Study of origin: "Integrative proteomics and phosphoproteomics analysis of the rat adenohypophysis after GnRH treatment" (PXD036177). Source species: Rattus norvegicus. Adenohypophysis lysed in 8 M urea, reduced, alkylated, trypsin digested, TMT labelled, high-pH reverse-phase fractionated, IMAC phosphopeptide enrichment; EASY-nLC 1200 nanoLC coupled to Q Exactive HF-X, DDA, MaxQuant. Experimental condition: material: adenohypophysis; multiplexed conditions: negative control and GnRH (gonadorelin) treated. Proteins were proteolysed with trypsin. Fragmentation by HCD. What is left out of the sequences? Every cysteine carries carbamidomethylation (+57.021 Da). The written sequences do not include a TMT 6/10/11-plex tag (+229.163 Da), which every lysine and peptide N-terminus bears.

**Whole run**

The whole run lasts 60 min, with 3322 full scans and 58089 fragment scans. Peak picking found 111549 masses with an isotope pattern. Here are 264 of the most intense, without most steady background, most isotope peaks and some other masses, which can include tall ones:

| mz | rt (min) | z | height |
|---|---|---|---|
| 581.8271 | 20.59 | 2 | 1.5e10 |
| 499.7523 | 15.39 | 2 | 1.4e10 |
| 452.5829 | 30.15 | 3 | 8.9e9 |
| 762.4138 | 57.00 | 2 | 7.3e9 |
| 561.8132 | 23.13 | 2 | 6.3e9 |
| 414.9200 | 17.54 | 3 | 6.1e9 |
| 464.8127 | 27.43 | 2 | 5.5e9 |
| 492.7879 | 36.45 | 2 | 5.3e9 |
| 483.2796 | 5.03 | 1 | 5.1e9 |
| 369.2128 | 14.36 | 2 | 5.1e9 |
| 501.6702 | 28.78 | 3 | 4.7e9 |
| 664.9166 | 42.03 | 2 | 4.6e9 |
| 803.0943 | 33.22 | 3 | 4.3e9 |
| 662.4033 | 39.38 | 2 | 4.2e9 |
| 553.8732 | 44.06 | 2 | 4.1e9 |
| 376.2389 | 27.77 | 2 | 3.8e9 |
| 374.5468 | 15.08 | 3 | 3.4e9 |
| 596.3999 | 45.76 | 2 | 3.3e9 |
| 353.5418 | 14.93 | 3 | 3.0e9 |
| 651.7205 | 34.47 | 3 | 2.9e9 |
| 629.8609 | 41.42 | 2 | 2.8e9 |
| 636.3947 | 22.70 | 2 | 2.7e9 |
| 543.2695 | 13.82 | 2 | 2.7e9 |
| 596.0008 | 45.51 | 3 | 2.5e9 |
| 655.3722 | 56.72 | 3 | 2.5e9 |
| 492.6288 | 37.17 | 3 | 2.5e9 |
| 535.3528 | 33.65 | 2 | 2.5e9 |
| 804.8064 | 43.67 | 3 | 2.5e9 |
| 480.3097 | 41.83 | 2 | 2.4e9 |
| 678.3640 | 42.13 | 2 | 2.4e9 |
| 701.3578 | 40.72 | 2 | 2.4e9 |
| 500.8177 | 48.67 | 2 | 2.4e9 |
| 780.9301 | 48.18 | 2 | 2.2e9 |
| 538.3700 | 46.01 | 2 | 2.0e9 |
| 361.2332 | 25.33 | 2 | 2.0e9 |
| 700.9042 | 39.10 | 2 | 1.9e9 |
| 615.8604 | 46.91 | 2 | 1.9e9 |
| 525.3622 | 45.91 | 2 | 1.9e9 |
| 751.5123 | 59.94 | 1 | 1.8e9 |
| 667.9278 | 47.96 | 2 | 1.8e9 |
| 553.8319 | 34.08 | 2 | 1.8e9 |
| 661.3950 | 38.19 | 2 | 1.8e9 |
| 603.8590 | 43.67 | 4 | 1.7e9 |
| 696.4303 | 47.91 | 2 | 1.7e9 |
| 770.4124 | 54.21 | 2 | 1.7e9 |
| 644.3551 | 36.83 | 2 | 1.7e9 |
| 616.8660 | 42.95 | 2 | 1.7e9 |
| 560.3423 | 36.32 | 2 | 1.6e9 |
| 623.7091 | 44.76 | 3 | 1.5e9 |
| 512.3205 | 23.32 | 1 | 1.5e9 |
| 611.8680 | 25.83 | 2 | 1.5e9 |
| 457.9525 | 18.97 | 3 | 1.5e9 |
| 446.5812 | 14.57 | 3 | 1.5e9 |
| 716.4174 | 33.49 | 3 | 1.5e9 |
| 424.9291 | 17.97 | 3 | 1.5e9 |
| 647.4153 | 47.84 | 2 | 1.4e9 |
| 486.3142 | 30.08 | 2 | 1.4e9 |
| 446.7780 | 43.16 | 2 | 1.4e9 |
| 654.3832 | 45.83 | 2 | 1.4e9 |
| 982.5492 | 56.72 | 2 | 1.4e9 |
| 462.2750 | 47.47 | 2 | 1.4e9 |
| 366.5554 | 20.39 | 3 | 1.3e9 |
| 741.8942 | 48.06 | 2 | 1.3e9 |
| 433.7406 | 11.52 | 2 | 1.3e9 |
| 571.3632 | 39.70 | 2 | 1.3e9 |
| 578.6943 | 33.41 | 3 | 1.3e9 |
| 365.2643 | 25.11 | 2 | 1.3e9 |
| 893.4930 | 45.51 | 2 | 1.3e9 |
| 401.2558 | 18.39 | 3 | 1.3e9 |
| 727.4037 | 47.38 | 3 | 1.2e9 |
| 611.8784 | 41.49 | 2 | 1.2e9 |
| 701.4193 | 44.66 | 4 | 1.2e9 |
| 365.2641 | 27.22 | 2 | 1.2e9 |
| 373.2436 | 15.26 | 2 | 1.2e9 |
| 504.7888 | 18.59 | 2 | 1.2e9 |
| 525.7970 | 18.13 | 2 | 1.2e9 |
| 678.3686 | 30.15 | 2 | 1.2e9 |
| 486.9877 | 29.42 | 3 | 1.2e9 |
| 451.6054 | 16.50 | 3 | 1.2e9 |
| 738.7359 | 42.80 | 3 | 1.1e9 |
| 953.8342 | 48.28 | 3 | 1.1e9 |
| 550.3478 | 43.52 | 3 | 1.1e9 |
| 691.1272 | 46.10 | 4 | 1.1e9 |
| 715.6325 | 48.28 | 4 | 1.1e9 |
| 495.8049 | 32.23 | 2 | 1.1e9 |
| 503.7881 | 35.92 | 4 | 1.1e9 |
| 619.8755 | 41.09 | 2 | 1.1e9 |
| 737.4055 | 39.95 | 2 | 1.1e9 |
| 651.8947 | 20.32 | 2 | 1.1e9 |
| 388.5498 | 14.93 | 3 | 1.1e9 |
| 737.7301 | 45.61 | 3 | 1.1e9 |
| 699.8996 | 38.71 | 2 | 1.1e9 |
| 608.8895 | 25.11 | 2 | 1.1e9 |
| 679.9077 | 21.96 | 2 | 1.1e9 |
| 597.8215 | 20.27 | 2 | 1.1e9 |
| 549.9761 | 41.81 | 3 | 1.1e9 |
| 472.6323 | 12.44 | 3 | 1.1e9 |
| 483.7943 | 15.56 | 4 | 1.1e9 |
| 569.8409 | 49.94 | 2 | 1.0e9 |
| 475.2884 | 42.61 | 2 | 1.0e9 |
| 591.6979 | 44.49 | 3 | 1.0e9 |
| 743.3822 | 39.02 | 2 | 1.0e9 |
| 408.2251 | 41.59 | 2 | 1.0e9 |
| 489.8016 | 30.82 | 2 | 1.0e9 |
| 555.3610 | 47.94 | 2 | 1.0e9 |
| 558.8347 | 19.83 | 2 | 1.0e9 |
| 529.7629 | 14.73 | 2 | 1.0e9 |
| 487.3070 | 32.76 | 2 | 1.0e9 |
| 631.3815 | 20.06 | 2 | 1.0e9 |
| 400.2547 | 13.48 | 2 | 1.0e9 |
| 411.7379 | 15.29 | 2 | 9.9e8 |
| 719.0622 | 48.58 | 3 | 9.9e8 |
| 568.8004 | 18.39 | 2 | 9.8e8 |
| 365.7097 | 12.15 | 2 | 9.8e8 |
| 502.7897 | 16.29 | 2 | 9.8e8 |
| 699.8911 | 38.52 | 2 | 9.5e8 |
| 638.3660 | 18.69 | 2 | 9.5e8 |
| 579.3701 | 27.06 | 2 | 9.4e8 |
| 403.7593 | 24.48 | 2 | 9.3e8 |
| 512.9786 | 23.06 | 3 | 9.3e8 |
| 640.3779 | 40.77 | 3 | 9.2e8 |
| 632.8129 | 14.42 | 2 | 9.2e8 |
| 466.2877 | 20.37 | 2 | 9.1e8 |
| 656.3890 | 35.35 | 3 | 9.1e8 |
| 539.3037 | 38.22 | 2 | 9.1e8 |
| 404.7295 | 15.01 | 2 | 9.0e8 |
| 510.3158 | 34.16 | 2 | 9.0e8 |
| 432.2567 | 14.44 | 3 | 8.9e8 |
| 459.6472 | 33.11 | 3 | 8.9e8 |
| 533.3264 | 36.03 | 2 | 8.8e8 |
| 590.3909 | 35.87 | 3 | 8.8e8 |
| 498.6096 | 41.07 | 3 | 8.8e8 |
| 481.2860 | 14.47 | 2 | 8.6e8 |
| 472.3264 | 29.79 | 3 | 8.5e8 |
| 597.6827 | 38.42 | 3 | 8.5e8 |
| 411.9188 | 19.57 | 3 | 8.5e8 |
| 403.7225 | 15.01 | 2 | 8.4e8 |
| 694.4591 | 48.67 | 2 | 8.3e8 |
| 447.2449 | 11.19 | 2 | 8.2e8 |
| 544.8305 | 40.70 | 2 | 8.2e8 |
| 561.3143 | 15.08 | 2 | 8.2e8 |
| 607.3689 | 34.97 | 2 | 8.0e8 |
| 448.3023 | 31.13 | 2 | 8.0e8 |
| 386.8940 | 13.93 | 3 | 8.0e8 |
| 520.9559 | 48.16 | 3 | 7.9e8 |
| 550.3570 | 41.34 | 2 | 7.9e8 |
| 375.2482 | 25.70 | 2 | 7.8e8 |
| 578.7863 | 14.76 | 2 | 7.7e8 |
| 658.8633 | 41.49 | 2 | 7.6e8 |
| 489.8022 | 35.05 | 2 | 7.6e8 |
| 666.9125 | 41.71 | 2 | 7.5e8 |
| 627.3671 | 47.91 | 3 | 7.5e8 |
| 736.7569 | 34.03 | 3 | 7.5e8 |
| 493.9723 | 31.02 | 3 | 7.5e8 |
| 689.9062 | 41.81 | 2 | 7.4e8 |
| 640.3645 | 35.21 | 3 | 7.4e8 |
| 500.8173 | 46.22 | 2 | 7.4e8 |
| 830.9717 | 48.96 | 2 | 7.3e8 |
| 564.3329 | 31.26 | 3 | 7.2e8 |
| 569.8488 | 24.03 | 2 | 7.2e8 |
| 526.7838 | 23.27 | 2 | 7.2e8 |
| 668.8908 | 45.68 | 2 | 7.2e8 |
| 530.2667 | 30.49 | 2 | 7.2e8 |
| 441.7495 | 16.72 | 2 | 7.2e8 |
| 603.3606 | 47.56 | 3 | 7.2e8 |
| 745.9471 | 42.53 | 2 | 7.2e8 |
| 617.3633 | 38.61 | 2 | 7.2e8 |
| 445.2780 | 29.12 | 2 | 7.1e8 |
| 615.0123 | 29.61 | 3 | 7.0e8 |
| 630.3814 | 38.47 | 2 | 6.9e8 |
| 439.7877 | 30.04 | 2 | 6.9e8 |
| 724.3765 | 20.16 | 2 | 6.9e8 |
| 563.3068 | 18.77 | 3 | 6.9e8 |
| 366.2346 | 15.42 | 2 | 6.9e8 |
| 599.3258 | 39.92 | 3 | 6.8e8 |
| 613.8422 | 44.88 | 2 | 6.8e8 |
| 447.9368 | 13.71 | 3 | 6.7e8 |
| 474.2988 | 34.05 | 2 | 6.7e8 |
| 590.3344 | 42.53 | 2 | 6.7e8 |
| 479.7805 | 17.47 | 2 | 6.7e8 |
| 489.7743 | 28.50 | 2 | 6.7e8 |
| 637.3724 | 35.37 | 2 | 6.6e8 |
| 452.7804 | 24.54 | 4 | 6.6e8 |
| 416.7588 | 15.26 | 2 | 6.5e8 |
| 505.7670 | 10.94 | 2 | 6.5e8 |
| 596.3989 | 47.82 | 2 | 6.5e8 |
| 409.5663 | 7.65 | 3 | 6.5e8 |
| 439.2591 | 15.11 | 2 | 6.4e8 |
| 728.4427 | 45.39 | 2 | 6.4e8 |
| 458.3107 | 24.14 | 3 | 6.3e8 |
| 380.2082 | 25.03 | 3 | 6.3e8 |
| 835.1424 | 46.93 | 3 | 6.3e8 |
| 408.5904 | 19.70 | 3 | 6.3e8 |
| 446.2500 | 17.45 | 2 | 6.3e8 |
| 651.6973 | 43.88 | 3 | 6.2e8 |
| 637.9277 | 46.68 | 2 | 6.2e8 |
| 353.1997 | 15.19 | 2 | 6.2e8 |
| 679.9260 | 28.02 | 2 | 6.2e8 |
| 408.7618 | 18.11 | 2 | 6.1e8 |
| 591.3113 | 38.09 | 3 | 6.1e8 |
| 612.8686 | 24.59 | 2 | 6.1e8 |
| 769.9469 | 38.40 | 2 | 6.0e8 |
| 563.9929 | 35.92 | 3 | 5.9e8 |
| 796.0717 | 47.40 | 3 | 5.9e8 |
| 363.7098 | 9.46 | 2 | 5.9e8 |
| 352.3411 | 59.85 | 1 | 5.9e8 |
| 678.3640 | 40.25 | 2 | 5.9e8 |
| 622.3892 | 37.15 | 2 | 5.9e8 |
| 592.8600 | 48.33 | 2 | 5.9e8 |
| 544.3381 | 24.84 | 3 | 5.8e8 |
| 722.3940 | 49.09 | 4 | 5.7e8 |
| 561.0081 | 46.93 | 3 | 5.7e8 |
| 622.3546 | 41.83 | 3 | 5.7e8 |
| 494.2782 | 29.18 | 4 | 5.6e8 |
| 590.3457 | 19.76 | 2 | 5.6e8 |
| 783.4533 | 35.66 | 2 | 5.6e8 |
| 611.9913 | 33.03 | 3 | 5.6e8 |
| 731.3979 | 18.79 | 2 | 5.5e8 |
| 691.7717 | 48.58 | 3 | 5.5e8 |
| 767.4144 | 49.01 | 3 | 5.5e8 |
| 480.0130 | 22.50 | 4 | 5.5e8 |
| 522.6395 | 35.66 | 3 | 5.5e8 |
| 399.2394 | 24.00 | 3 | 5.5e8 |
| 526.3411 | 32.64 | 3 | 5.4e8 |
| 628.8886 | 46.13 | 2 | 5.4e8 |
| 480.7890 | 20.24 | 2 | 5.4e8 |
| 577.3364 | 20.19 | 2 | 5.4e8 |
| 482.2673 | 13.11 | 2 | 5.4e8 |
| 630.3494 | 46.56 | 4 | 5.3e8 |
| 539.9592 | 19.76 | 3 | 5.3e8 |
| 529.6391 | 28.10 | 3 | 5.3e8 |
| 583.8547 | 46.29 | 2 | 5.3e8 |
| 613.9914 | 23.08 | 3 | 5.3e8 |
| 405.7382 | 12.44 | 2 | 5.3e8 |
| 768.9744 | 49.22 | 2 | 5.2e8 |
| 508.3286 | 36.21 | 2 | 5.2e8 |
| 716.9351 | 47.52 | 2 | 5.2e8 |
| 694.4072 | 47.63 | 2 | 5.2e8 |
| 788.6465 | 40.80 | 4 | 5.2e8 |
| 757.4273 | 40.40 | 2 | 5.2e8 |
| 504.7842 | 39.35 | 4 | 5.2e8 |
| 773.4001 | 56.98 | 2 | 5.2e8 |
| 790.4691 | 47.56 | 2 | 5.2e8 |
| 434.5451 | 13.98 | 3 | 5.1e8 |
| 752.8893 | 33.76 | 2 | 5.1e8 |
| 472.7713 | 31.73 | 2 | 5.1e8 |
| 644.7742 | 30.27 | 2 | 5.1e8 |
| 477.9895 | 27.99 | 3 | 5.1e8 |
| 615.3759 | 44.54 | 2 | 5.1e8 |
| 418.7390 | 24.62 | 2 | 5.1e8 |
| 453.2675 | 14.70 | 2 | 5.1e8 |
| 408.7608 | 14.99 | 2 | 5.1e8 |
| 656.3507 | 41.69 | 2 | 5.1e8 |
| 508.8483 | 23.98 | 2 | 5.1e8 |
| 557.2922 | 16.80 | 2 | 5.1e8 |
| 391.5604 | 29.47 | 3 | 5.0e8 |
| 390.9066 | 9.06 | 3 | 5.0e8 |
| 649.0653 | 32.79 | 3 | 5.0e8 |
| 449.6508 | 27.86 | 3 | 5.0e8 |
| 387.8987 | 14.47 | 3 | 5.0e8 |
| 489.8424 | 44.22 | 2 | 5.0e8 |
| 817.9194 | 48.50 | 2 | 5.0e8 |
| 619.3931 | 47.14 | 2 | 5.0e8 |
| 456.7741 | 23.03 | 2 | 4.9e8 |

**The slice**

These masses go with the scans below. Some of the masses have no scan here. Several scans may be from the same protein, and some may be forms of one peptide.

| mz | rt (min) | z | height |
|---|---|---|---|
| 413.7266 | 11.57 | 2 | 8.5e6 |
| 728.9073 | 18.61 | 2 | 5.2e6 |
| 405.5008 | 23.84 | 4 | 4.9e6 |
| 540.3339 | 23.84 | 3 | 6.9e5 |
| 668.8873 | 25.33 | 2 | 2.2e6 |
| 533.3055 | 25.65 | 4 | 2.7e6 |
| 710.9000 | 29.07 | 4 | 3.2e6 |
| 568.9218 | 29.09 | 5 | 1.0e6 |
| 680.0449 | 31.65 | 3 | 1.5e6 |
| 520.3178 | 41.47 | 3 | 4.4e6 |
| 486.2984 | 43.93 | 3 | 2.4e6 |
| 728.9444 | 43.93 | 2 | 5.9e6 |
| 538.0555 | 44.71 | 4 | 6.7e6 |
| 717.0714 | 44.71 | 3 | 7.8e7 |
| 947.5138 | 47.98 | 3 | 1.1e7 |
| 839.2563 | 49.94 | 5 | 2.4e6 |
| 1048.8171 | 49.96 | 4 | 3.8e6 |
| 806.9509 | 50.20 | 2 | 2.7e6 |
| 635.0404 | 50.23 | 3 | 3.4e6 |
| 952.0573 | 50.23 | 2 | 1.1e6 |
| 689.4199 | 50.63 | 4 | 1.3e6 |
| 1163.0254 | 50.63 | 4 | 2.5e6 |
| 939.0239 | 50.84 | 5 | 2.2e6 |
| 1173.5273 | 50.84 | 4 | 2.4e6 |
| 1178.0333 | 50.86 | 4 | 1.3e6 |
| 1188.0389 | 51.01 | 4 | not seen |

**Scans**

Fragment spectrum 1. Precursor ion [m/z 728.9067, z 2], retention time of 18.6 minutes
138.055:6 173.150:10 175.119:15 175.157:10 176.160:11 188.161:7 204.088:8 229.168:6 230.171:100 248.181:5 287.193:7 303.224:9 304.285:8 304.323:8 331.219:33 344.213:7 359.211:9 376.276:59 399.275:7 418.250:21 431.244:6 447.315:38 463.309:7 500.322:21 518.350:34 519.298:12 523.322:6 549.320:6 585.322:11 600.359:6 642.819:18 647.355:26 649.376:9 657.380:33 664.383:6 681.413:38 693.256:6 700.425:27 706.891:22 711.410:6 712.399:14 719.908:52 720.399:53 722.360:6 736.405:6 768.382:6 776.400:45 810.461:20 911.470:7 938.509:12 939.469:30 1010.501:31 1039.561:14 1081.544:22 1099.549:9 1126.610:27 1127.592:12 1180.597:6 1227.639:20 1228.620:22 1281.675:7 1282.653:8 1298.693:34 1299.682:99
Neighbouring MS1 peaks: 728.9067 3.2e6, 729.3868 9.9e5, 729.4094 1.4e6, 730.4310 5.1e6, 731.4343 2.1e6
Peak assignments:
230.171 → tag ion
303.224 → a(1)
331.219 → b(1)
376.276 → y(1)
418.250 → b(2)
447.315 → y(2)
518.350 → y(3)
519.298 → b(3)
647.355 → b(4)
664.383 → y(4)-NH3
681.413 → y(4)
719.908 → p-H2O²⁺
720.399 → p-NH3²⁺
776.400 → b(5)
810.461 → y(5)
911.470 → a(6)
938.509 → y(6)
939.469 → b(6)
1010.501 → b(7)
1039.561 → y(7)
1081.544 → b(8)
1126.610 → y(8)
Matches:
#1 TSTQEYAAK - near certain

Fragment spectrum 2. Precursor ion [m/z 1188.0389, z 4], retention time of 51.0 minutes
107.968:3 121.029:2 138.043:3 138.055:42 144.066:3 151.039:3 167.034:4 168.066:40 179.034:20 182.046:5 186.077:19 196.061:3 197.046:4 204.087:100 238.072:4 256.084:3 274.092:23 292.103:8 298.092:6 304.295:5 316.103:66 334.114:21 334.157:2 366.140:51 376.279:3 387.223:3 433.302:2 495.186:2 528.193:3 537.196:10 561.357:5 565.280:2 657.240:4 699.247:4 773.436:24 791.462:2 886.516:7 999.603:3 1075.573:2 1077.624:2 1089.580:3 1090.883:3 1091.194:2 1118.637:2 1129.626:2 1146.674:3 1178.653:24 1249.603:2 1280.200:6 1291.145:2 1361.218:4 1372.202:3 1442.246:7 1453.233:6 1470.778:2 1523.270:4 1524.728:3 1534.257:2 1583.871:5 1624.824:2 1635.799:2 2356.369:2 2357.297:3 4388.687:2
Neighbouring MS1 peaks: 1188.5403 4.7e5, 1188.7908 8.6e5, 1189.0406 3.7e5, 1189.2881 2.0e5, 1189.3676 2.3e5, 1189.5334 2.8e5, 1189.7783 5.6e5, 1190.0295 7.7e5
Peak assignments:
138.055 → ox HexNAc fragment
144.066 → ox HexNAc fragment
168.066 → ox HexNAc-2H2O
186.077 → ox HexNAc-H2O
204.087 → ox HexNAc
274.092 → ox NeuAc-H2O
292.103 → ox NeuAc
366.140 → ox HexHexNAc
376.279 → y(1)
387.223 → y(5)²⁺
433.302 → y(2)
528.193 → ox Hex2HexNAc
561.357 → y(3)
657.240 → ox HexHexNAcNeuAc
773.436 → y(5)
886.516 → y(6)
999.603 → y(7)
1146.674 → y(8)
1178.653 → Y1²⁺
1280.200 → Y2²⁺
1361.218 → Y3²⁺
1442.246 → Y4²⁺
1523.270 → Y5²⁺
Matches:
#1 YTGNASALFILPDQGK, glycosylated (about 2596 Da of glycan, composition uncertain) - very likely

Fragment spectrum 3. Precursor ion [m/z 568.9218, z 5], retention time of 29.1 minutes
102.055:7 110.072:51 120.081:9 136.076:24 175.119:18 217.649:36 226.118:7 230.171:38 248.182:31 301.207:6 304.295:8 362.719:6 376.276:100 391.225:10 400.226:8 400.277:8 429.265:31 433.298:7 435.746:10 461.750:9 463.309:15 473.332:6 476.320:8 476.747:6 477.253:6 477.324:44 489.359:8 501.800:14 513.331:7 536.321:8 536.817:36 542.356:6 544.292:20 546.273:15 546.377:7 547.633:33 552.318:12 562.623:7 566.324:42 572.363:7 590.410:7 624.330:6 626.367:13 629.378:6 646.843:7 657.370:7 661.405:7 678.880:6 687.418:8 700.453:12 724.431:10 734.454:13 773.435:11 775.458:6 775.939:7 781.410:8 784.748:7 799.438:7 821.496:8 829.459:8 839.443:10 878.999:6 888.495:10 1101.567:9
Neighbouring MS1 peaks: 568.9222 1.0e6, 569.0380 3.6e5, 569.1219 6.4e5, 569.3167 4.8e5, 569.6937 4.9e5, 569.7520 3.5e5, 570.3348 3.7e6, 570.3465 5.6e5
Peak assignments:
102.055 → imm E
110.072 → imm H
230.171 → tag ion
376.276 → y(1)
489.359 → y(2)
501.800 → b(6)²⁺
546.273 → b(4)
546.377 → y(3)
566.324 → b(7)²⁺
661.405 → y(4)
678.880 → b(9)²⁺
784.748 → b(19)³⁺
829.459 → b(12)²⁺
878.999 → b(13)²⁺
Matches:
#1 SDGGVKEPQTTVVHNATDGIK - near certain

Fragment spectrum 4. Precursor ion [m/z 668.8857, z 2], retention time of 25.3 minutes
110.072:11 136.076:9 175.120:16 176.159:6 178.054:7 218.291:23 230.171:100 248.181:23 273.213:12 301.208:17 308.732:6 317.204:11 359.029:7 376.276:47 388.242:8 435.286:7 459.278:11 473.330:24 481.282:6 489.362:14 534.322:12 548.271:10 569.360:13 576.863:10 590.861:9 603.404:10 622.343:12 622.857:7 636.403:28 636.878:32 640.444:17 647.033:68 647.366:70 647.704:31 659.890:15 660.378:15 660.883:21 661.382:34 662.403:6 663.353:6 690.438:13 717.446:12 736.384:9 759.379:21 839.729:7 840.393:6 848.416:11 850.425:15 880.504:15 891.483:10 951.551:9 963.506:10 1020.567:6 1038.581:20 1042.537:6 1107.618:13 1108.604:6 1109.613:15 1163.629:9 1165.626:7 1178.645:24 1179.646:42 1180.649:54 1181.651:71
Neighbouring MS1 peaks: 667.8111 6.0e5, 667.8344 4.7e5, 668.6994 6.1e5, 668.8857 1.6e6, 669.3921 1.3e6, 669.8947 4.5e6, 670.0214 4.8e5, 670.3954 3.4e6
Peak assignments:
230.171 → tag ion
317.204 → b(1)
376.276 → y(1)
489.362 → y(2)
548.271 → b(3)
603.404 → y(3)
659.890 → p-H2O²⁺
660.378 → p-NH3²⁺
660.883 → p-NH3²⁺ 13C
661.382 → p-NH3²⁺ 13C2
690.438 → y(4)
848.416 → b(6)
1020.567 → y(7)
Matches:
#1 SCAVSNLK - very likely

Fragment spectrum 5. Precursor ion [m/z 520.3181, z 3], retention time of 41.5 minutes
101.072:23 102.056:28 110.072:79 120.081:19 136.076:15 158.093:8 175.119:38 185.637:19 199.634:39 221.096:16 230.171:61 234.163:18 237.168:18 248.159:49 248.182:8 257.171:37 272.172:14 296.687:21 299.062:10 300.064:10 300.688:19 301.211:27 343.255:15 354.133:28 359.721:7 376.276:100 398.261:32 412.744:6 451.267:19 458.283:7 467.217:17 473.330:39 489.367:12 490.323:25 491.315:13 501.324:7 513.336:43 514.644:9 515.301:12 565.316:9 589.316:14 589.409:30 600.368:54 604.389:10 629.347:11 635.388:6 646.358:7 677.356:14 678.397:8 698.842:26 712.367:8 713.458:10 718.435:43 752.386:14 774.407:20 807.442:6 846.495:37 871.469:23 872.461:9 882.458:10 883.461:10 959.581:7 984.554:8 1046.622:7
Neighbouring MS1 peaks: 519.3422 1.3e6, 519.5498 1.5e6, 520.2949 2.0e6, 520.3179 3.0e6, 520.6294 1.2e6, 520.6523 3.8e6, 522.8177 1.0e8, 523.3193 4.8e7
Peak assignments:
101.072 → imm Q
102.056 → imm E
110.072 → imm H
120.081 → imm F
230.171 → tag ion
257.171 → y(2)²⁺
300.688 → y(3)²⁺
343.255 → b(1)
376.276 → y(1)
412.744 → y(5)-NH3²⁺
490.323 → b(2)
513.336 → y(2)
514.644 → p-NH3³⁺
600.368 → y(3)
713.458 → y(4)
718.435 → b(4)
846.495 → b(5)
959.581 → b(6)
Matches:
#1 LFVEQLSHK - near certain

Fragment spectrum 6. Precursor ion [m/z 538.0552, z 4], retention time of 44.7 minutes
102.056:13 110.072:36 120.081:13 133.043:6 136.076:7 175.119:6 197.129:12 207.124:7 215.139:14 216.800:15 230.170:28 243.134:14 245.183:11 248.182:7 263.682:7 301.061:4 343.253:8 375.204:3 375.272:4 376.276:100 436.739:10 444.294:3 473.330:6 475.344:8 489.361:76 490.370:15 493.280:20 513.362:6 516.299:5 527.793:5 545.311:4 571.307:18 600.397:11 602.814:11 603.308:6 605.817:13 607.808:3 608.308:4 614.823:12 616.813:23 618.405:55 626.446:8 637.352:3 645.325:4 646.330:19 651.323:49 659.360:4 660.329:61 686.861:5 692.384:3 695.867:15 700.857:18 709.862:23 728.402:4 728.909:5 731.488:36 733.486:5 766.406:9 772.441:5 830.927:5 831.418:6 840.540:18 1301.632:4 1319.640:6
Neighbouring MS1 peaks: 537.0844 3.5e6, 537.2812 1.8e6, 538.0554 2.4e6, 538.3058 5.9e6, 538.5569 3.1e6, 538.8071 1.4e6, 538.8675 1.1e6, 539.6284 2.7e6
Peak assignments:
102.056 → imm E
133.043 → imm C(cam)
215.139 → int. EL-CO
230.170 → tag ion
243.134 → int. EL
245.183 → y(2)²⁺
343.253 → b(1)
376.276 → y(1)
436.739 → b(5)²⁺
489.361 → y(2)
493.280 → b(6)²⁺
527.793 → b(7)-H2O²⁺
600.397 → y(3)-H2O
607.808 → b(8)-H2O²⁺
608.308 → b(8)-H2O²⁺ 13C
616.813 → b(8)²⁺
618.405 → y(3)
651.323 → b(9)-H2O²⁺
660.329 → b(9)²⁺
700.857 → b(10)-H2O²⁺
709.862 → b(10)²⁺
731.488 → y(4)
766.406 → b(11)²⁺
830.927 → b(12)²⁺
1301.632 → b(9)-H2O
1319.640 → b(9)
Matches:
#1 IRDEELSCSVLELK - near certain

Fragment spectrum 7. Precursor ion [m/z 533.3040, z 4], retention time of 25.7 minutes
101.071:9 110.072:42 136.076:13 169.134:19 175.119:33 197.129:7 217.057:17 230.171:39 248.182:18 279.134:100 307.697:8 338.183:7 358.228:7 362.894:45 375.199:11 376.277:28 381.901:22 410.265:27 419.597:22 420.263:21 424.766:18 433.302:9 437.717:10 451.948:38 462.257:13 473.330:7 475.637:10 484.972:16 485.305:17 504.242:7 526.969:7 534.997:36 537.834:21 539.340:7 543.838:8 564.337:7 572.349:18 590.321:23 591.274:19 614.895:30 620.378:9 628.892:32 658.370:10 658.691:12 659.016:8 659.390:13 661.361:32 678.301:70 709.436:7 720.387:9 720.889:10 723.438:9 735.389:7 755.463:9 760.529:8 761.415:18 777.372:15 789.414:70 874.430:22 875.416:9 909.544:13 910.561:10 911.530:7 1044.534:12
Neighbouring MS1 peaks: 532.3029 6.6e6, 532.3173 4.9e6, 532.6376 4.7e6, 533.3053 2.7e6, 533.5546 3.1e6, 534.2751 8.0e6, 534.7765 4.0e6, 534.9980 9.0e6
Peak assignments:
175.119 → y(1)
230.171 → tag ion
307.697 → b(3)²⁺
362.894 → b(5)³⁺
375.199 → y(3)
381.901 → b(6)³⁺
419.597 → b(7)³⁺
437.717 → y(8)²⁺
451.948 → b(8)³⁺
484.972 → b(9)³⁺
485.305 → b(9)³⁺ 13C
504.242 → y(4)
543.838 → b(5)²⁺
572.349 → b(6)²⁺
591.274 → y(5)
620.378 → b(7)-NH3²⁺
628.892 → b(7)²⁺
678.301 → y(6)
777.372 → y(7)
874.430 → y(8)
1044.534 → y(10)
Matches:
#1 RLDKDGIPVSSEAER - near certain

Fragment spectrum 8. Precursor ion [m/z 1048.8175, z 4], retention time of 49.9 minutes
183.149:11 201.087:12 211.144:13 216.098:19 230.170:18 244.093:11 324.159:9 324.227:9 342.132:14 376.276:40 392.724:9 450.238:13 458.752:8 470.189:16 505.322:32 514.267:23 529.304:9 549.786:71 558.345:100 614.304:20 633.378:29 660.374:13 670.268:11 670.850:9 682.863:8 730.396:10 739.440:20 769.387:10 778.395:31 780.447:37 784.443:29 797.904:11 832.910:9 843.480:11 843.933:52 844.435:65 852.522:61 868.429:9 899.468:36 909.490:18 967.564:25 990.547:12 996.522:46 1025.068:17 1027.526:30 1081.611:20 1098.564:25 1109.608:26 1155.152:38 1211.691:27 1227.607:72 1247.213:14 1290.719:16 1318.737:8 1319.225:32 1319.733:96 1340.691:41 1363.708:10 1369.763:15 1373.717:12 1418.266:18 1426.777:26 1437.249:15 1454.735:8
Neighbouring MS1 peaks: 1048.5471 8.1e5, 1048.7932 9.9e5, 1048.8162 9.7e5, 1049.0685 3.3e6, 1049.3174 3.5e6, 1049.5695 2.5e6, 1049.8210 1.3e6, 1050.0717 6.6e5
Peak assignments:
183.149 → int. PI-CO
201.087 → int. AE
211.144 → int. PI
216.098 → int. SQ
230.170 → tag ion
244.093 → int. DQ
324.227 → int. PIL
342.132 → int. PED
376.276 → y(1)
470.189 → int. QPED
505.322 → y(2)
558.345 → b(3)
633.378 → y(3)
660.374 → y(9)²⁺
670.268 → int. PEDQAE
730.396 → int. DKEQ
780.447 → y(4)
784.443 → b(5)
899.468 → b(6)
909.490 → y(5)
967.564 → y(12)²⁺
996.522 → y(6)
1025.068 → y(13)²⁺
1027.526 → b(7)
1081.611 → y(14)²⁺
1098.564 → b(8)
1109.608 → y(7)
1155.152 → y(15)²⁺
1211.691 → y(16)²⁺
1227.607 → b(9)
1247.213 → y(17)²⁺
1290.719 → y(18)²⁺
1319.225 → y(19)²⁺
1319.733 → y(9)
1340.691 → b(10)
1369.763 → y(20)²⁺
1418.266 → y(21)-NH3²⁺
1426.777 → y(21)²⁺
1437.249 → b(22)²⁺
1454.735 → b(11)
Matches:
#1 LSQPEDQAEINTGSALFIDKEQPILSEFQEK - near certain

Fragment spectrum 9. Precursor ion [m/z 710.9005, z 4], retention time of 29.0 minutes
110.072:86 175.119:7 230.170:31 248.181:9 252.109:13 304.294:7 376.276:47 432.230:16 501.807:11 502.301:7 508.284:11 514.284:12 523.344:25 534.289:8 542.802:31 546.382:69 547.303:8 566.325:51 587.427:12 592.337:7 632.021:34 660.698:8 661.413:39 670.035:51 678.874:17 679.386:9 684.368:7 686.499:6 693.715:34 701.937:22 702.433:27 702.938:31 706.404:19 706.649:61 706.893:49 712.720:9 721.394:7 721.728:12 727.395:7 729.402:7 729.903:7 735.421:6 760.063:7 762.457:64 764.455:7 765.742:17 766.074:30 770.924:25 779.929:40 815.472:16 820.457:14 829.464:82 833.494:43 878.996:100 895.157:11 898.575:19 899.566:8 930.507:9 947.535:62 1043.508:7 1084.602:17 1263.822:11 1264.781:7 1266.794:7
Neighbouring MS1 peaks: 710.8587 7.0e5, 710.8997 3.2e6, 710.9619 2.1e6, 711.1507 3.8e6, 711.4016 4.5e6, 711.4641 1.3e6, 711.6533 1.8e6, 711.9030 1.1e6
Same neutral mass as scan 3, in a different charge state and at about the same time. The peaks in common include scan 3's b(6)²⁺, b(7)²⁺, b(12)²⁺, b(13)²⁺, y(1), y(3) and y(4).
Peak assignments:
110.072 → imm H
230.170 → tag ion
252.109 → int. HN
376.276 → y(1)
432.230 → b(2)
501.807 → b(6)²⁺
534.289 → y(8)-NH3²⁺
542.802 → y(8)²⁺
546.382 → y(3)
566.325 → b(7)²⁺
592.337 → y(9)²⁺
632.021 → b(14)³⁺
661.413 → y(4)
670.035 → b(15)³⁺
693.715 → b(16)³⁺
706.649 → p-NH3⁴⁺
706.893 → p-NH3⁴⁺ 13C
727.395 → b(17)³⁺
729.402 → b(10)²⁺
729.903 → b(10)²⁺ 13C
762.457 → y(5)
765.742 → b(18)³⁺
766.074 → b(18)³⁺ 13C
770.924 → b(11)-H2O²⁺
779.929 → b(11)²⁺
820.457 → b(12)-H2O²⁺
829.464 → b(12)²⁺
833.494 → y(6)
878.996 → b(13)²⁺
930.507 → y(7)-NH3
947.535 → y(7)
1084.602 → y(8)
Matches:
#1 SDGGVKEPQTTVVHNATDGIK - near certain

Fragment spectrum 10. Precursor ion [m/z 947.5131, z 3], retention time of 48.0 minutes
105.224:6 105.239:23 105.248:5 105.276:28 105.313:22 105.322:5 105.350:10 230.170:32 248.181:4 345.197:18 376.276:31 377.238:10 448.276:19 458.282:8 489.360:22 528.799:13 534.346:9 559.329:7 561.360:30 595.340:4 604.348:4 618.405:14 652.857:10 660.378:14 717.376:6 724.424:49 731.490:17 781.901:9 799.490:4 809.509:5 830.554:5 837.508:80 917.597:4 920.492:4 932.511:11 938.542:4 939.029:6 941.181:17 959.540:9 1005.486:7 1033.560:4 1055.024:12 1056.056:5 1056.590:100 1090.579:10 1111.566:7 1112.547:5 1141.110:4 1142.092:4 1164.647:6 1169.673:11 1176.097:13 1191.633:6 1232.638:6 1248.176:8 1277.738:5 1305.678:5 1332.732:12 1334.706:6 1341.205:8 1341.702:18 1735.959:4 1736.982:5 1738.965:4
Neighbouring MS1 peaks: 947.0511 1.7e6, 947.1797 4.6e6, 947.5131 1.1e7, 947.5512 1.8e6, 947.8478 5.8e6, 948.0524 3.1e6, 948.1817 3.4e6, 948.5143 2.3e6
Peak assignments:
230.170 → tag ion
345.197 → b(1)
376.276 → y(1)
458.282 → b(2)
489.360 → y(2)
559.329 → b(3)
595.340 → b(8)²⁺
618.405 → y(3)
652.857 → b(9)²⁺
660.378 → b(4)
717.376 → b(10)²⁺
731.490 → y(4)
781.901 → b(11)²⁺
830.554 → y(5)
917.597 → y(6)
920.492 → b(6)
941.181 → p-H2O³⁺
1005.486 → b(15)²⁺
1055.024 → b(16)²⁺
1090.579 → y(16)²⁺
1111.566 → b(17)²⁺
1141.110 → y(17)²⁺
1164.647 → y(8)
1176.097 → b(18)²⁺
1191.633 → y(18)²⁺
1232.638 → b(19)²⁺
1248.176 → y(19)²⁺
1277.738 → y(9)
Matches:
#1 DLTTPYIRDEELSCSVLELK isolated at M+1 - near certain

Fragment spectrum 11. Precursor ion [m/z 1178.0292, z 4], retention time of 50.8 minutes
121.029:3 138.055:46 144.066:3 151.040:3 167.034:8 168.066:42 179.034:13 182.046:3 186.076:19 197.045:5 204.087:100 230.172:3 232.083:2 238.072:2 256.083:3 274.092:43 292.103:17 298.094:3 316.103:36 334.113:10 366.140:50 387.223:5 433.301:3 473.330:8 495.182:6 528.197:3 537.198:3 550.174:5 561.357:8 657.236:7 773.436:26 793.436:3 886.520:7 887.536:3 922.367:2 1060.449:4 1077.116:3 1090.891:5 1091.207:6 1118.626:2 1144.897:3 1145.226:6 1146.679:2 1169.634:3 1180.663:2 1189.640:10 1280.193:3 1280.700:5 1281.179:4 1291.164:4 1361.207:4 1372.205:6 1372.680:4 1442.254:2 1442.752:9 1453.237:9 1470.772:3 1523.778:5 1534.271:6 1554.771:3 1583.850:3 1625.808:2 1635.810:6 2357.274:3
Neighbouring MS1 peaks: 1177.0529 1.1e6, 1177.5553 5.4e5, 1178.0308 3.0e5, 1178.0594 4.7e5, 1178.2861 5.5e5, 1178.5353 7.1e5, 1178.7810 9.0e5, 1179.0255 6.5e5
Peak assignments:
138.055 → ox HexNAc fragment
144.066 → ox HexNAc fragment
168.066 → ox HexNAc-2H2O
186.076 → ox HexNAc-H2O
204.087 → ox HexNAc
230.172 → tag ion
366.140 → ox HexHexNAc
387.223 → y(5)²⁺
433.301 → y(2)
528.197 → ox Hex2HexNAc
561.357 → y(3)
773.436 → y(5)
793.436 → y(13)-NH3²⁺
886.520 → y(6)
1077.116 → Y0²⁺
1146.679 → y(8)
1280.193 → Y2²⁺
1280.700 → Y2²⁺ 13C
1361.207 → Y3²⁺
Matches:
#1 YTGNASALFILPDQGK carrying about 2556 Da of N-glycan of unsettled composition - very likely

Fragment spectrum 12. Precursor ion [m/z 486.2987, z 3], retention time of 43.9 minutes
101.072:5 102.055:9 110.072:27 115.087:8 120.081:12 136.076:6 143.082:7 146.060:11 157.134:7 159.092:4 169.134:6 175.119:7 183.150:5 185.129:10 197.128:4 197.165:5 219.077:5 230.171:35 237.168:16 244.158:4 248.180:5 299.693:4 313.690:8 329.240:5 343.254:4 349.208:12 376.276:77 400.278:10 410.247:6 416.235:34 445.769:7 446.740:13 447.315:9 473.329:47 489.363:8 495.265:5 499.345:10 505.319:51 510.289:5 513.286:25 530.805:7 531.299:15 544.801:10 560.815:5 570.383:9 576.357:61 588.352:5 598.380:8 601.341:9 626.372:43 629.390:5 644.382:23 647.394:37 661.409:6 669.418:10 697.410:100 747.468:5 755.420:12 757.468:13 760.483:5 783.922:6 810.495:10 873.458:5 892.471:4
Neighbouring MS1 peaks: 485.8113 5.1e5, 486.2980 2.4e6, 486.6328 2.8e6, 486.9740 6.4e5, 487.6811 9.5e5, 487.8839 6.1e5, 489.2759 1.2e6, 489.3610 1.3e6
Peak assignments:
102.055 → imm E
115.087 → int. AA-CO
143.082 → int. AA
157.134 → int. LA-CO
185.129 → int. LA
230.171 → tag ion
244.158 → y(2)-H2O²⁺
376.276 → y(1)
416.235 → b(2)
505.319 → y(2)
513.286 → b(3)
576.357 → y(3)
598.380 → a(4)
626.372 → b(4)
647.394 → y(4)
669.418 → a(5)
697.410 → b(5)
760.483 → y(5)
810.495 → b(6)
Matches:
#1 ADPLALAAEK - near certain

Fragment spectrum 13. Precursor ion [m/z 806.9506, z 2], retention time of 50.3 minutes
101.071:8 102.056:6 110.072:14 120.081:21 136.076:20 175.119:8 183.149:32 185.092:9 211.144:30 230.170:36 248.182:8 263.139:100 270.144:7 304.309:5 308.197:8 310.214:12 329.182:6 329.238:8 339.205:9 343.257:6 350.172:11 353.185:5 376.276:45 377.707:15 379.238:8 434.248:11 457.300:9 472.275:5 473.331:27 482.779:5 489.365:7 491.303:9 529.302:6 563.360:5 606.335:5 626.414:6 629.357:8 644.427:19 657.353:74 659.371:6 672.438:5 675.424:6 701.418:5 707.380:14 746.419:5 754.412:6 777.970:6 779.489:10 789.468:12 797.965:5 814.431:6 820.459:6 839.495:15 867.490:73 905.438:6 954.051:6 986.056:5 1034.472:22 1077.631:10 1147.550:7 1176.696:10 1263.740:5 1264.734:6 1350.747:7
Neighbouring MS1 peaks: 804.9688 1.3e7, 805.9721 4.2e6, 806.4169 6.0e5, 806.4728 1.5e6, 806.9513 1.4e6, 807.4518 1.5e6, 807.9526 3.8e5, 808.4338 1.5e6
Peak assignments:
101.071 → imm Q
120.081 → imm F
230.170 → tag ion
263.139 → y(2)
308.197 → int. PLP
310.214 → int. PLV
339.205 → int. QPL
350.172 → y(3)
472.275 → b(4)
529.302 → b(5)
629.357 → a(6)
657.353 → b(6)
746.419 → y(7)
754.412 → b(7)
839.495 → a(8)
867.490 → b(8)
1077.631 → b(10)
1176.696 → b(11)
1263.740 → b(12)
1264.734 → b(12) 13C
1350.747 → b(13)
Matches:
#1 GGGAGQPLPLVSSPF - near certain

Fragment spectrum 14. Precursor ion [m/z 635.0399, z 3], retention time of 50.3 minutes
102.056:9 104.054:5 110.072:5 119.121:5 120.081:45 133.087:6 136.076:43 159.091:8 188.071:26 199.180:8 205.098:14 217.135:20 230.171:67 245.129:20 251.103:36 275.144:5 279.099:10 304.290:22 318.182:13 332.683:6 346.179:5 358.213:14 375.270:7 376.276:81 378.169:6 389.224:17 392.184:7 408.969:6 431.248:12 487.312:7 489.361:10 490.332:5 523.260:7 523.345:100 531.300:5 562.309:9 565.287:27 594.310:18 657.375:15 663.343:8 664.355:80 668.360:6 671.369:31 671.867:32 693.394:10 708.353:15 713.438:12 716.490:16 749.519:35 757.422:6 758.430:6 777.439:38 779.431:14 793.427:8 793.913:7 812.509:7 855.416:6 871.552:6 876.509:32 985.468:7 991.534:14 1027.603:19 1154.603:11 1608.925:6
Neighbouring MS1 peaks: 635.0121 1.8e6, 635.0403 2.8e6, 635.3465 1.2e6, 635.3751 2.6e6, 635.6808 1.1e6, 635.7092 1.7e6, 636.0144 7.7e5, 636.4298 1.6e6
Peak assignments:
104.054 → imm M
120.081 → imm F
136.076 → imm Y
230.171 → tag ion
251.103 → int. N(deam)Y-CO
279.099 → int. N(deam)Y
376.276 → y(1)
378.169 → int. VN(deam)Y
392.184 → int. N(deam)YL
523.345 → y(2)
565.287 → b(3)
664.355 → b(4)
713.438 → b(5)-CH4SO
749.519 → y(4)
777.439 → b(5)
812.509 → b(6)-CH4SO
876.509 → b(6)
991.534 → b(7)
1027.603 → y(6)
1154.603 → b(8)
Matches:
#1 TSM(ox)VLVN(deam)YLLFK - near certain

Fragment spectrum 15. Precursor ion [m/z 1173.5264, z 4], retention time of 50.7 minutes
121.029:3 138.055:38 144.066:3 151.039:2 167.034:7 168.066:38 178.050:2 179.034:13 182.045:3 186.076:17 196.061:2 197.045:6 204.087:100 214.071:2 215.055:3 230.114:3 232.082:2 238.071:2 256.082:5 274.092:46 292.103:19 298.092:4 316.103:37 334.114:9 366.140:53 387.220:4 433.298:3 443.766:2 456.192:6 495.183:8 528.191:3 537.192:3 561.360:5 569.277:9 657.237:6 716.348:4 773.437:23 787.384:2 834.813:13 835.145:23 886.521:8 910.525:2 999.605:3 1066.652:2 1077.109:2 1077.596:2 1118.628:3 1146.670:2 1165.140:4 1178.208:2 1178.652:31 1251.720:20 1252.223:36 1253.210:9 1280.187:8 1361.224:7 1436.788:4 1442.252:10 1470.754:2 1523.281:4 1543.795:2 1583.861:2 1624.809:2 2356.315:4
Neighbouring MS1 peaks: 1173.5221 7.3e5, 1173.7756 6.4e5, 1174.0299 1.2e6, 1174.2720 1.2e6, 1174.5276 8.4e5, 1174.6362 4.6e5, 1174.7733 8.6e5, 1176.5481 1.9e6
Peak assignments:
138.055 → ox HexNAc fragment
144.066 → ox HexNAc fragment
168.066 → ox HexNAc-2H2O
186.076 → ox HexNAc-H2O
204.087 → ox HexNAc
230.114 → int. ASA
274.092 → ox NeuAc-H2O
292.103 → ox NeuAc
366.140 → ox HexHexNAc
387.220 → y(5)²⁺
433.298 → y(2)
443.766 → y(6)²⁺
528.191 → ox Hex2HexNAc
561.360 → y(3)
657.237 → ox HexHexNAcNeuAc
773.437 → y(5)
886.521 → y(6)
999.605 → y(7)
1077.109 → Y0²⁺
1146.670 → y(8)
1178.652 → Y1²⁺
1280.187 → Y2²⁺
1361.224 → Y3²⁺
1442.252 → Y4²⁺
1523.281 → Y5²⁺
Matches:
#1 YTGNASALFILPDQGK with an N-glycan of about 2538 Da, composition not settled - very likely

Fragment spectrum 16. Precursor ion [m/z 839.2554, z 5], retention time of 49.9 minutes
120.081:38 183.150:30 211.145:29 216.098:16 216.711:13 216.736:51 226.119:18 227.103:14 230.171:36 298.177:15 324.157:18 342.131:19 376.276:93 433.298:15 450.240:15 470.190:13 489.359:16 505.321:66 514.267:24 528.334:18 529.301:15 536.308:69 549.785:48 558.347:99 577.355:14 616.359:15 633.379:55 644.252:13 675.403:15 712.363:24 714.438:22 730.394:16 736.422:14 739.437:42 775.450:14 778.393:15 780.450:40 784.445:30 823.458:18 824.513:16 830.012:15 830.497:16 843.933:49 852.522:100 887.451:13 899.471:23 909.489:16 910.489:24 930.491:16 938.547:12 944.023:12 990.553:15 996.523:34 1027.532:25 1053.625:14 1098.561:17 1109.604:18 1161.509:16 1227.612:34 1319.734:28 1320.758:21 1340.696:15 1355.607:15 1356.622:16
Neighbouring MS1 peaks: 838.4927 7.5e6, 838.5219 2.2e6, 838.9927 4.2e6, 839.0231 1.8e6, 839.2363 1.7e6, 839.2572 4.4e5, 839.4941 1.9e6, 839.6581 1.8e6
Same neutral mass as scan 8, in a different charge state and at about the same time. Shared peaks include that scan's y(1), y(2), y(3), y(4), y(5), y(6), y(7) and y(9).
Peak assignments:
120.081 → imm F
216.098 → int. GSA
230.171 → tag ion
342.131 → int. PED
376.276 → y(1)
470.190 → int. QPED
505.321 → y(2)
558.347 → b(3)
616.359 → y(3)-NH3
633.379 → y(3)
730.394 → int. DKEQ
780.450 → y(4)
784.445 → b(5)
899.471 → b(6)
909.489 → y(5)
996.523 → y(6)
1027.532 → b(7)
1098.561 → b(8)
1109.604 → y(7)
1227.612 → b(9)
1319.734 → y(9)
1340.696 → b(10)
Matches:
#1 LSQPEDQAEINTGSALFIDKEQPILSEFQEK - near certain
Further peaks fit a co-eluting peptide: APMPLLPPPPPPEPQSSEDPISPPEPQDLSSSICK (5+), giving b(3) 529.301, y(2) 536.308, y(4) 736.422, b(5) 739.437, y(5) 823.458, b(6) 852.522, y(6) 910.489

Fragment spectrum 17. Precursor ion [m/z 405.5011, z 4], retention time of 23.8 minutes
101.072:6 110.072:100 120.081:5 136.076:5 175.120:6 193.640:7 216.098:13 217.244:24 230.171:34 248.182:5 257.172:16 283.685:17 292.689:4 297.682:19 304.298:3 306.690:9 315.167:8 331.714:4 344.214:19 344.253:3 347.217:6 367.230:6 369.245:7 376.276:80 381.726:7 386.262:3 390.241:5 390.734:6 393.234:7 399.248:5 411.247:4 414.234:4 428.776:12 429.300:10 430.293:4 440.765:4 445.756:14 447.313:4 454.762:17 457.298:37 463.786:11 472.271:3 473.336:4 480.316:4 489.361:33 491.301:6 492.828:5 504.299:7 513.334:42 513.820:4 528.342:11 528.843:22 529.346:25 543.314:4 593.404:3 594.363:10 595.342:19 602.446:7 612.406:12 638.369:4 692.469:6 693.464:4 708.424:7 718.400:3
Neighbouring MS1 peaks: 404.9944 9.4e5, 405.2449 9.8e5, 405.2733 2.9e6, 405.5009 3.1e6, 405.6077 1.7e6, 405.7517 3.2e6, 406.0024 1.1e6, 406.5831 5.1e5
Peak assignments:
101.072 → imm Q
110.072 → imm H
216.098 → int. SQ
230.171 → tag ion
257.172 → y(2)²⁺
297.682 → b(3)²⁺
315.167 → int. VSQ
344.214 → b(1)
347.217 → b(4)²⁺
376.276 → y(1)
381.726 → b(5)-H2O²⁺
390.734 → b(5)²⁺
414.234 → int. VSQV
429.300 → a(2)
445.756 → b(6)-H2O²⁺
454.762 → b(6)²⁺
457.298 → b(2)
463.786 → y(6)²⁺
504.299 → b(7)²⁺
513.334 → y(2)
594.363 → b(3)
612.406 → y(3)
693.464 → y(4)-H2O
Matches:
#1 NLHVSQVVHK - near certain

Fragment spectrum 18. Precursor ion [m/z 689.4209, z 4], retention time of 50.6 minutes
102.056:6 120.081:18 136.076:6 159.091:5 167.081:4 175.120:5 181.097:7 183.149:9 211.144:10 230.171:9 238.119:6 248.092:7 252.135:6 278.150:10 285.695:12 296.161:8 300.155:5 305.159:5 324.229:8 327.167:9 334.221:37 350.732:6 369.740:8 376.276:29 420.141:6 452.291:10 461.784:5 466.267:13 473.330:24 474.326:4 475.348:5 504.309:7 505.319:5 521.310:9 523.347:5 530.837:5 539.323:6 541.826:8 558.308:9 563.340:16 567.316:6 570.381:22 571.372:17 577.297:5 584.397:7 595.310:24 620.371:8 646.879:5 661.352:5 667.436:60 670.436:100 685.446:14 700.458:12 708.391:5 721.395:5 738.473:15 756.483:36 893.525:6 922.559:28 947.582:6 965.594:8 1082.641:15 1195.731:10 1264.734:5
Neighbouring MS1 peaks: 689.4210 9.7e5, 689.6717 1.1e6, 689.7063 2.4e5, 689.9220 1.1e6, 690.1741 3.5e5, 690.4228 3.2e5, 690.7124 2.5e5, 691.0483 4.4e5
Peak assignments:
183.149 → int. IP-CO
211.144 → int. IP
230.171 → tag ion
285.695 → y(3)²⁺
324.229 → int. IPI
327.167 → int. PTAG
334.221 → y(4)²⁺
369.740 → y(5)²⁺
376.276 → y(1)
452.291 → int. PILQ
461.784 → y(7)²⁺
473.330 → y(2)
539.323 → int. PILQS
570.381 → y(3)
584.397 → b(4)
667.436 → y(4)
685.446 → b(5)
738.473 → y(5)
756.483 → b(6)
922.559 → y(7)
1082.641 → b(10)
1195.731 → b(11)
Matches:
#1 VLAATAPTAGIPILQSVPSAPPPK - very likely

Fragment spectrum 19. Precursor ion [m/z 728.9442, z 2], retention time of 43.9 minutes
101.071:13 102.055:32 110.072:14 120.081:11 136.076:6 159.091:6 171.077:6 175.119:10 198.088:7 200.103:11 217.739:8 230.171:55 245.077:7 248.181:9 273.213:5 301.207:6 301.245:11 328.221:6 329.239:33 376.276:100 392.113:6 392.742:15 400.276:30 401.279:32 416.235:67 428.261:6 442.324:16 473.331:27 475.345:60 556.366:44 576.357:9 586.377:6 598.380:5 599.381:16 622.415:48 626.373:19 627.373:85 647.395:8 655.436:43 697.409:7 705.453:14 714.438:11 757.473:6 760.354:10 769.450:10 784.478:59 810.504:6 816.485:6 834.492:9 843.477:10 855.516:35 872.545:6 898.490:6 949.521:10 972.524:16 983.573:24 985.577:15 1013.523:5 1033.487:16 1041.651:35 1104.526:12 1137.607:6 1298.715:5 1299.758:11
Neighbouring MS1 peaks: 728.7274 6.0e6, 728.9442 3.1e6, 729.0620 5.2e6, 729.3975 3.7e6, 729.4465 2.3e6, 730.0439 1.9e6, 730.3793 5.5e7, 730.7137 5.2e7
Same neutral mass as scan 12, at another charge and at about the same time. Recurring here: that scan's b(2), b(4), b(5), y(1), y(3) and y(4).
Peak assignments:
102.055 → imm E
230.171 → tag ion
273.213 → a(1)
301.207 → b(1)
376.276 → y(1)
416.235 → b(2)
576.357 → y(3)
598.380 → a(4)
626.373 → b(4)
647.395 → y(4)
697.409 → b(5)
1041.651 → y(8)
Matches:
#1 ADPLALAAEK - near certain

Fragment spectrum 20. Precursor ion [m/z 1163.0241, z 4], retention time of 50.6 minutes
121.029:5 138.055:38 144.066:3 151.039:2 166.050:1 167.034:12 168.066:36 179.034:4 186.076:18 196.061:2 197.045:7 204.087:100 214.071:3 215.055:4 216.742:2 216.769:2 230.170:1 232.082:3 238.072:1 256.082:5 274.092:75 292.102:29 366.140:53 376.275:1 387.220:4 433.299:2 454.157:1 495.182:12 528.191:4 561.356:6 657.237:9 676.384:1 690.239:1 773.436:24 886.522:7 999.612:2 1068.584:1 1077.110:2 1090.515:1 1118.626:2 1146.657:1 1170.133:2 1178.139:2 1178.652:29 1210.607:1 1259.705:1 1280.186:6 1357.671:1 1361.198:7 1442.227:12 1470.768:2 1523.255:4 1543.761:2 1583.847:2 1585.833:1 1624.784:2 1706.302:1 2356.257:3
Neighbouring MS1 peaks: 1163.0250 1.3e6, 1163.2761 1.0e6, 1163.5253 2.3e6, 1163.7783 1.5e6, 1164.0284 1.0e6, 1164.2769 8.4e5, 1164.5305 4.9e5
Peak assignments:
138.055 → ox HexNAc fragment
144.066 → ox HexNAc fragment
168.066 → ox HexNAc-2H2O
186.076 → ox HexNAc-H2O
204.087 → ox HexNAc
230.170 → tag ion
274.092 → ox NeuAc-H2O
292.102 → ox NeuAc
366.140 → ox HexHexNAc
376.275 → y(1)
387.220 → y(5)²⁺
433.299 → y(2)
528.191 → ox Hex2HexNAc
561.356 → y(3)
657.237 → ox HexHexNAcNeuAc
676.384 → y(4)
773.436 → y(5)
886.522 → y(6)
999.612 → y(7)
1077.110 → Y0²⁺
1146.657 → y(8)
1178.652 → Y1²⁺
1280.186 → Y2²⁺
1361.198 → Y3²⁺
1442.227 → Y4²⁺
1523.255 → Y5²⁺
2356.257 → Y1
Matches:
#1 YTGN(HexNAc4Hex5NeuAc3)ASALFILPDQGK - very likely

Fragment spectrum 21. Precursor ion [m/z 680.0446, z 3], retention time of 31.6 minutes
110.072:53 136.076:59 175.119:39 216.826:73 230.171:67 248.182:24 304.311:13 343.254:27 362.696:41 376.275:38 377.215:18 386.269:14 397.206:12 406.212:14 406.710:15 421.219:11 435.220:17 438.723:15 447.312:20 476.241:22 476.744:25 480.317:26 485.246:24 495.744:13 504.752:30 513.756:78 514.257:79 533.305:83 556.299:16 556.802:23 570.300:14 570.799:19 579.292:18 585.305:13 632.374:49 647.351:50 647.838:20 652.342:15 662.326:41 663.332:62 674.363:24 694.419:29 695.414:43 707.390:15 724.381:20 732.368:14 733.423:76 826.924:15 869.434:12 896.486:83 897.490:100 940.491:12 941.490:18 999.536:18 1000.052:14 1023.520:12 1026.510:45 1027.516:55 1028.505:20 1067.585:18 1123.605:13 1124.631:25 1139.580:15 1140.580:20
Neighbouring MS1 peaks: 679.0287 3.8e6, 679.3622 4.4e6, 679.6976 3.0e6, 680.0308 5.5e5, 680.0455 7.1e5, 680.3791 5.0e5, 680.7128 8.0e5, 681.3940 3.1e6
Peak assignments: no ion series assigned
Matches: unidentified

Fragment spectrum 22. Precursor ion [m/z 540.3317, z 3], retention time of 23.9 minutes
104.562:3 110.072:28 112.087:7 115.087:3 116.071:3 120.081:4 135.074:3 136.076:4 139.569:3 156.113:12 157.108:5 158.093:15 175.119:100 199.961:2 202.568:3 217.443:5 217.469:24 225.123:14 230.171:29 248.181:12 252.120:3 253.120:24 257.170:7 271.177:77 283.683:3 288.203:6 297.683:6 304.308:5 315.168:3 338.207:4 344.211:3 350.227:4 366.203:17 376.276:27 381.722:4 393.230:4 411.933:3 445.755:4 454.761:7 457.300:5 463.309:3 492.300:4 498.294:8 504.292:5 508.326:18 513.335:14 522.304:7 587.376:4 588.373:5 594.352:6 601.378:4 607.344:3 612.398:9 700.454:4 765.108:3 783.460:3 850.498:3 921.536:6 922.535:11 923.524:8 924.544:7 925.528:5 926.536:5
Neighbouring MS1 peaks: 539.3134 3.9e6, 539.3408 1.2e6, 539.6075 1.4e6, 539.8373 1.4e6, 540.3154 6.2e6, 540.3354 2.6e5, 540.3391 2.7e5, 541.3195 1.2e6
The same neutral mass as scan 17, at another charge and at about the same time. Shared peaks include that scan's b(3), b(3)²⁺, b(6)²⁺, b(7)²⁺, y(1), y(2), y(2)²⁺ and y(3).
Peak assignments:
110.072 → imm H
230.171 → tag ion
257.170 → y(2)²⁺
297.683 → b(3)²⁺
315.168 → int. VSQ
338.207 → b(4)-H2O²⁺
344.211 → b(1)
376.276 → y(1)
381.722 → b(5)-H2O²⁺
445.755 → b(6)-H2O²⁺
454.761 → b(6)²⁺
457.300 → b(2)
504.292 → b(7)²⁺
513.335 → y(2)
594.352 → b(3)
612.398 → y(3)
Matches:
#1 NLHVSQVVHK - near certain

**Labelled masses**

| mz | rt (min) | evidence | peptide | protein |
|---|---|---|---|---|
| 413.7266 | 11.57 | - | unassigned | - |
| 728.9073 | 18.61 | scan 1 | TSTQEYAAK | Camk2g |
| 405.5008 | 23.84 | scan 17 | NLHVSQVVHK | Serpina3k |
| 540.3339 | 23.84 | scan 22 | NLHVSQVVHK | Serpina3k |
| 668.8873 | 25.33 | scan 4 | SCAVSNLK | Aldh1l2 |
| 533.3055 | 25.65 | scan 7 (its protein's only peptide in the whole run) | RLDKDGIPVSSEAER | Ergic3 (rests on one peptide) |
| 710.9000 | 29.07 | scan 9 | SDGGVKEPQTTVVHNATDGIK | a variant or close relative of Camk2g |
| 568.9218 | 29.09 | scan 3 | SDGGVKEPQTTVVHNATDGIK | a variant or close relative of Camk2g |
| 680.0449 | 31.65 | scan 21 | unassigned | - |
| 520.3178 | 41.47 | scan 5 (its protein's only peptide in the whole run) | LFVEQLSHK | Pacs2 (rests on one peptide) |
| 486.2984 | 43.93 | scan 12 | ADPLALAAEK | Aldh1l2 |
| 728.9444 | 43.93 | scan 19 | ADPLALAAEK | Aldh1l2 |
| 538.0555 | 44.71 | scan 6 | IRDEELSCSVLELK | Serpina3k |
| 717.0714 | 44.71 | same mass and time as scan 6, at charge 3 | IRDEELSCSVLELK | Serpina3k |
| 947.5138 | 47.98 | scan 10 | DLTTPYIRDEELSCSVLELK isolated at M+1 | Serpina3k |
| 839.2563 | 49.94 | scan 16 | LSQPEDQAEINTGSALFIDKEQPILSEFQEK | Serpina3k |
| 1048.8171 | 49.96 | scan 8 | LSQPEDQAEINTGSALFIDKEQPILSEFQEK | Serpina3k |
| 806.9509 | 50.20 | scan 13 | GGGAGQPLPLVSSPF | Cic |
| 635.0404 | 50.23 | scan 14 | TSM(ox)VLVN(deam)YLLFK | Serpina3k (or a close relative) |
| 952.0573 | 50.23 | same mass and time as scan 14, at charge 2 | TSM(ox)VLVN(deam)YLLFK | Serpina3k (or a close relative) |
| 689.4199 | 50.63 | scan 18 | VLAATAPTAGIPILQSVPSAPPPK | Cic |
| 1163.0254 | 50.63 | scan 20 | YTGN(HexNAc4Hex5NeuAc3)ASALFILPDQGK | Serpina3k (or a close relative) |
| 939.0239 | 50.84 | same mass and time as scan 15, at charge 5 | YTGNASALFILPDQGK plus an N-glycan near 2538 Da; its composition is open | Serpina3k (or a close relative) |
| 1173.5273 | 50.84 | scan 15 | YTGNASALFILPDQGK plus an N-glycan near 2538 Da; its composition is open | Serpina3k (or a close relative) |
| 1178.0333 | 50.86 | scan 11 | YTGNASALFILPDQGK carrying about 2556 Da of N-glycan of unsettled composition | Serpina3k (or a close relative) |
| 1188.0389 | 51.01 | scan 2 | YTGNASALFILPDQGK carrying about 2596 Da of N-glycan of unsettled composition | Serpina3k (or a close relative) |

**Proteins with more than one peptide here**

- Scans 1, 3 and 9: 2 peptides of Calcium/calmodulin-dependent protein kinase type II subunit gamma (Camk2g, P11730) or of its close relatives.
- Scans 2, 6, 8, 10, 11, 14, 15, 16, 17, 20 and 22: 6 peptides of Serine protease inhibitor A3K (Serpina3k, P05545). These scans cover residues 122-152, 199-210, 244-279 and 347-356 of its 416 residues. 2 of the peptides could also come from a close relative.
- Scans 4, 12 and 19: 2 peptides of 10-formyltetrahydrofolate dehydrogenase (Aldh1l2, A0A8I5ZRH3). These scans cover residues 61-70 and 682-689 of its 923 residues.
- Scans 13 and 18: 2 peptides of Protein capicua homolog (Cic, A0A8I6APH0). These scans cover residues 1779-1802 and 1838-1852 of its 2513 residues.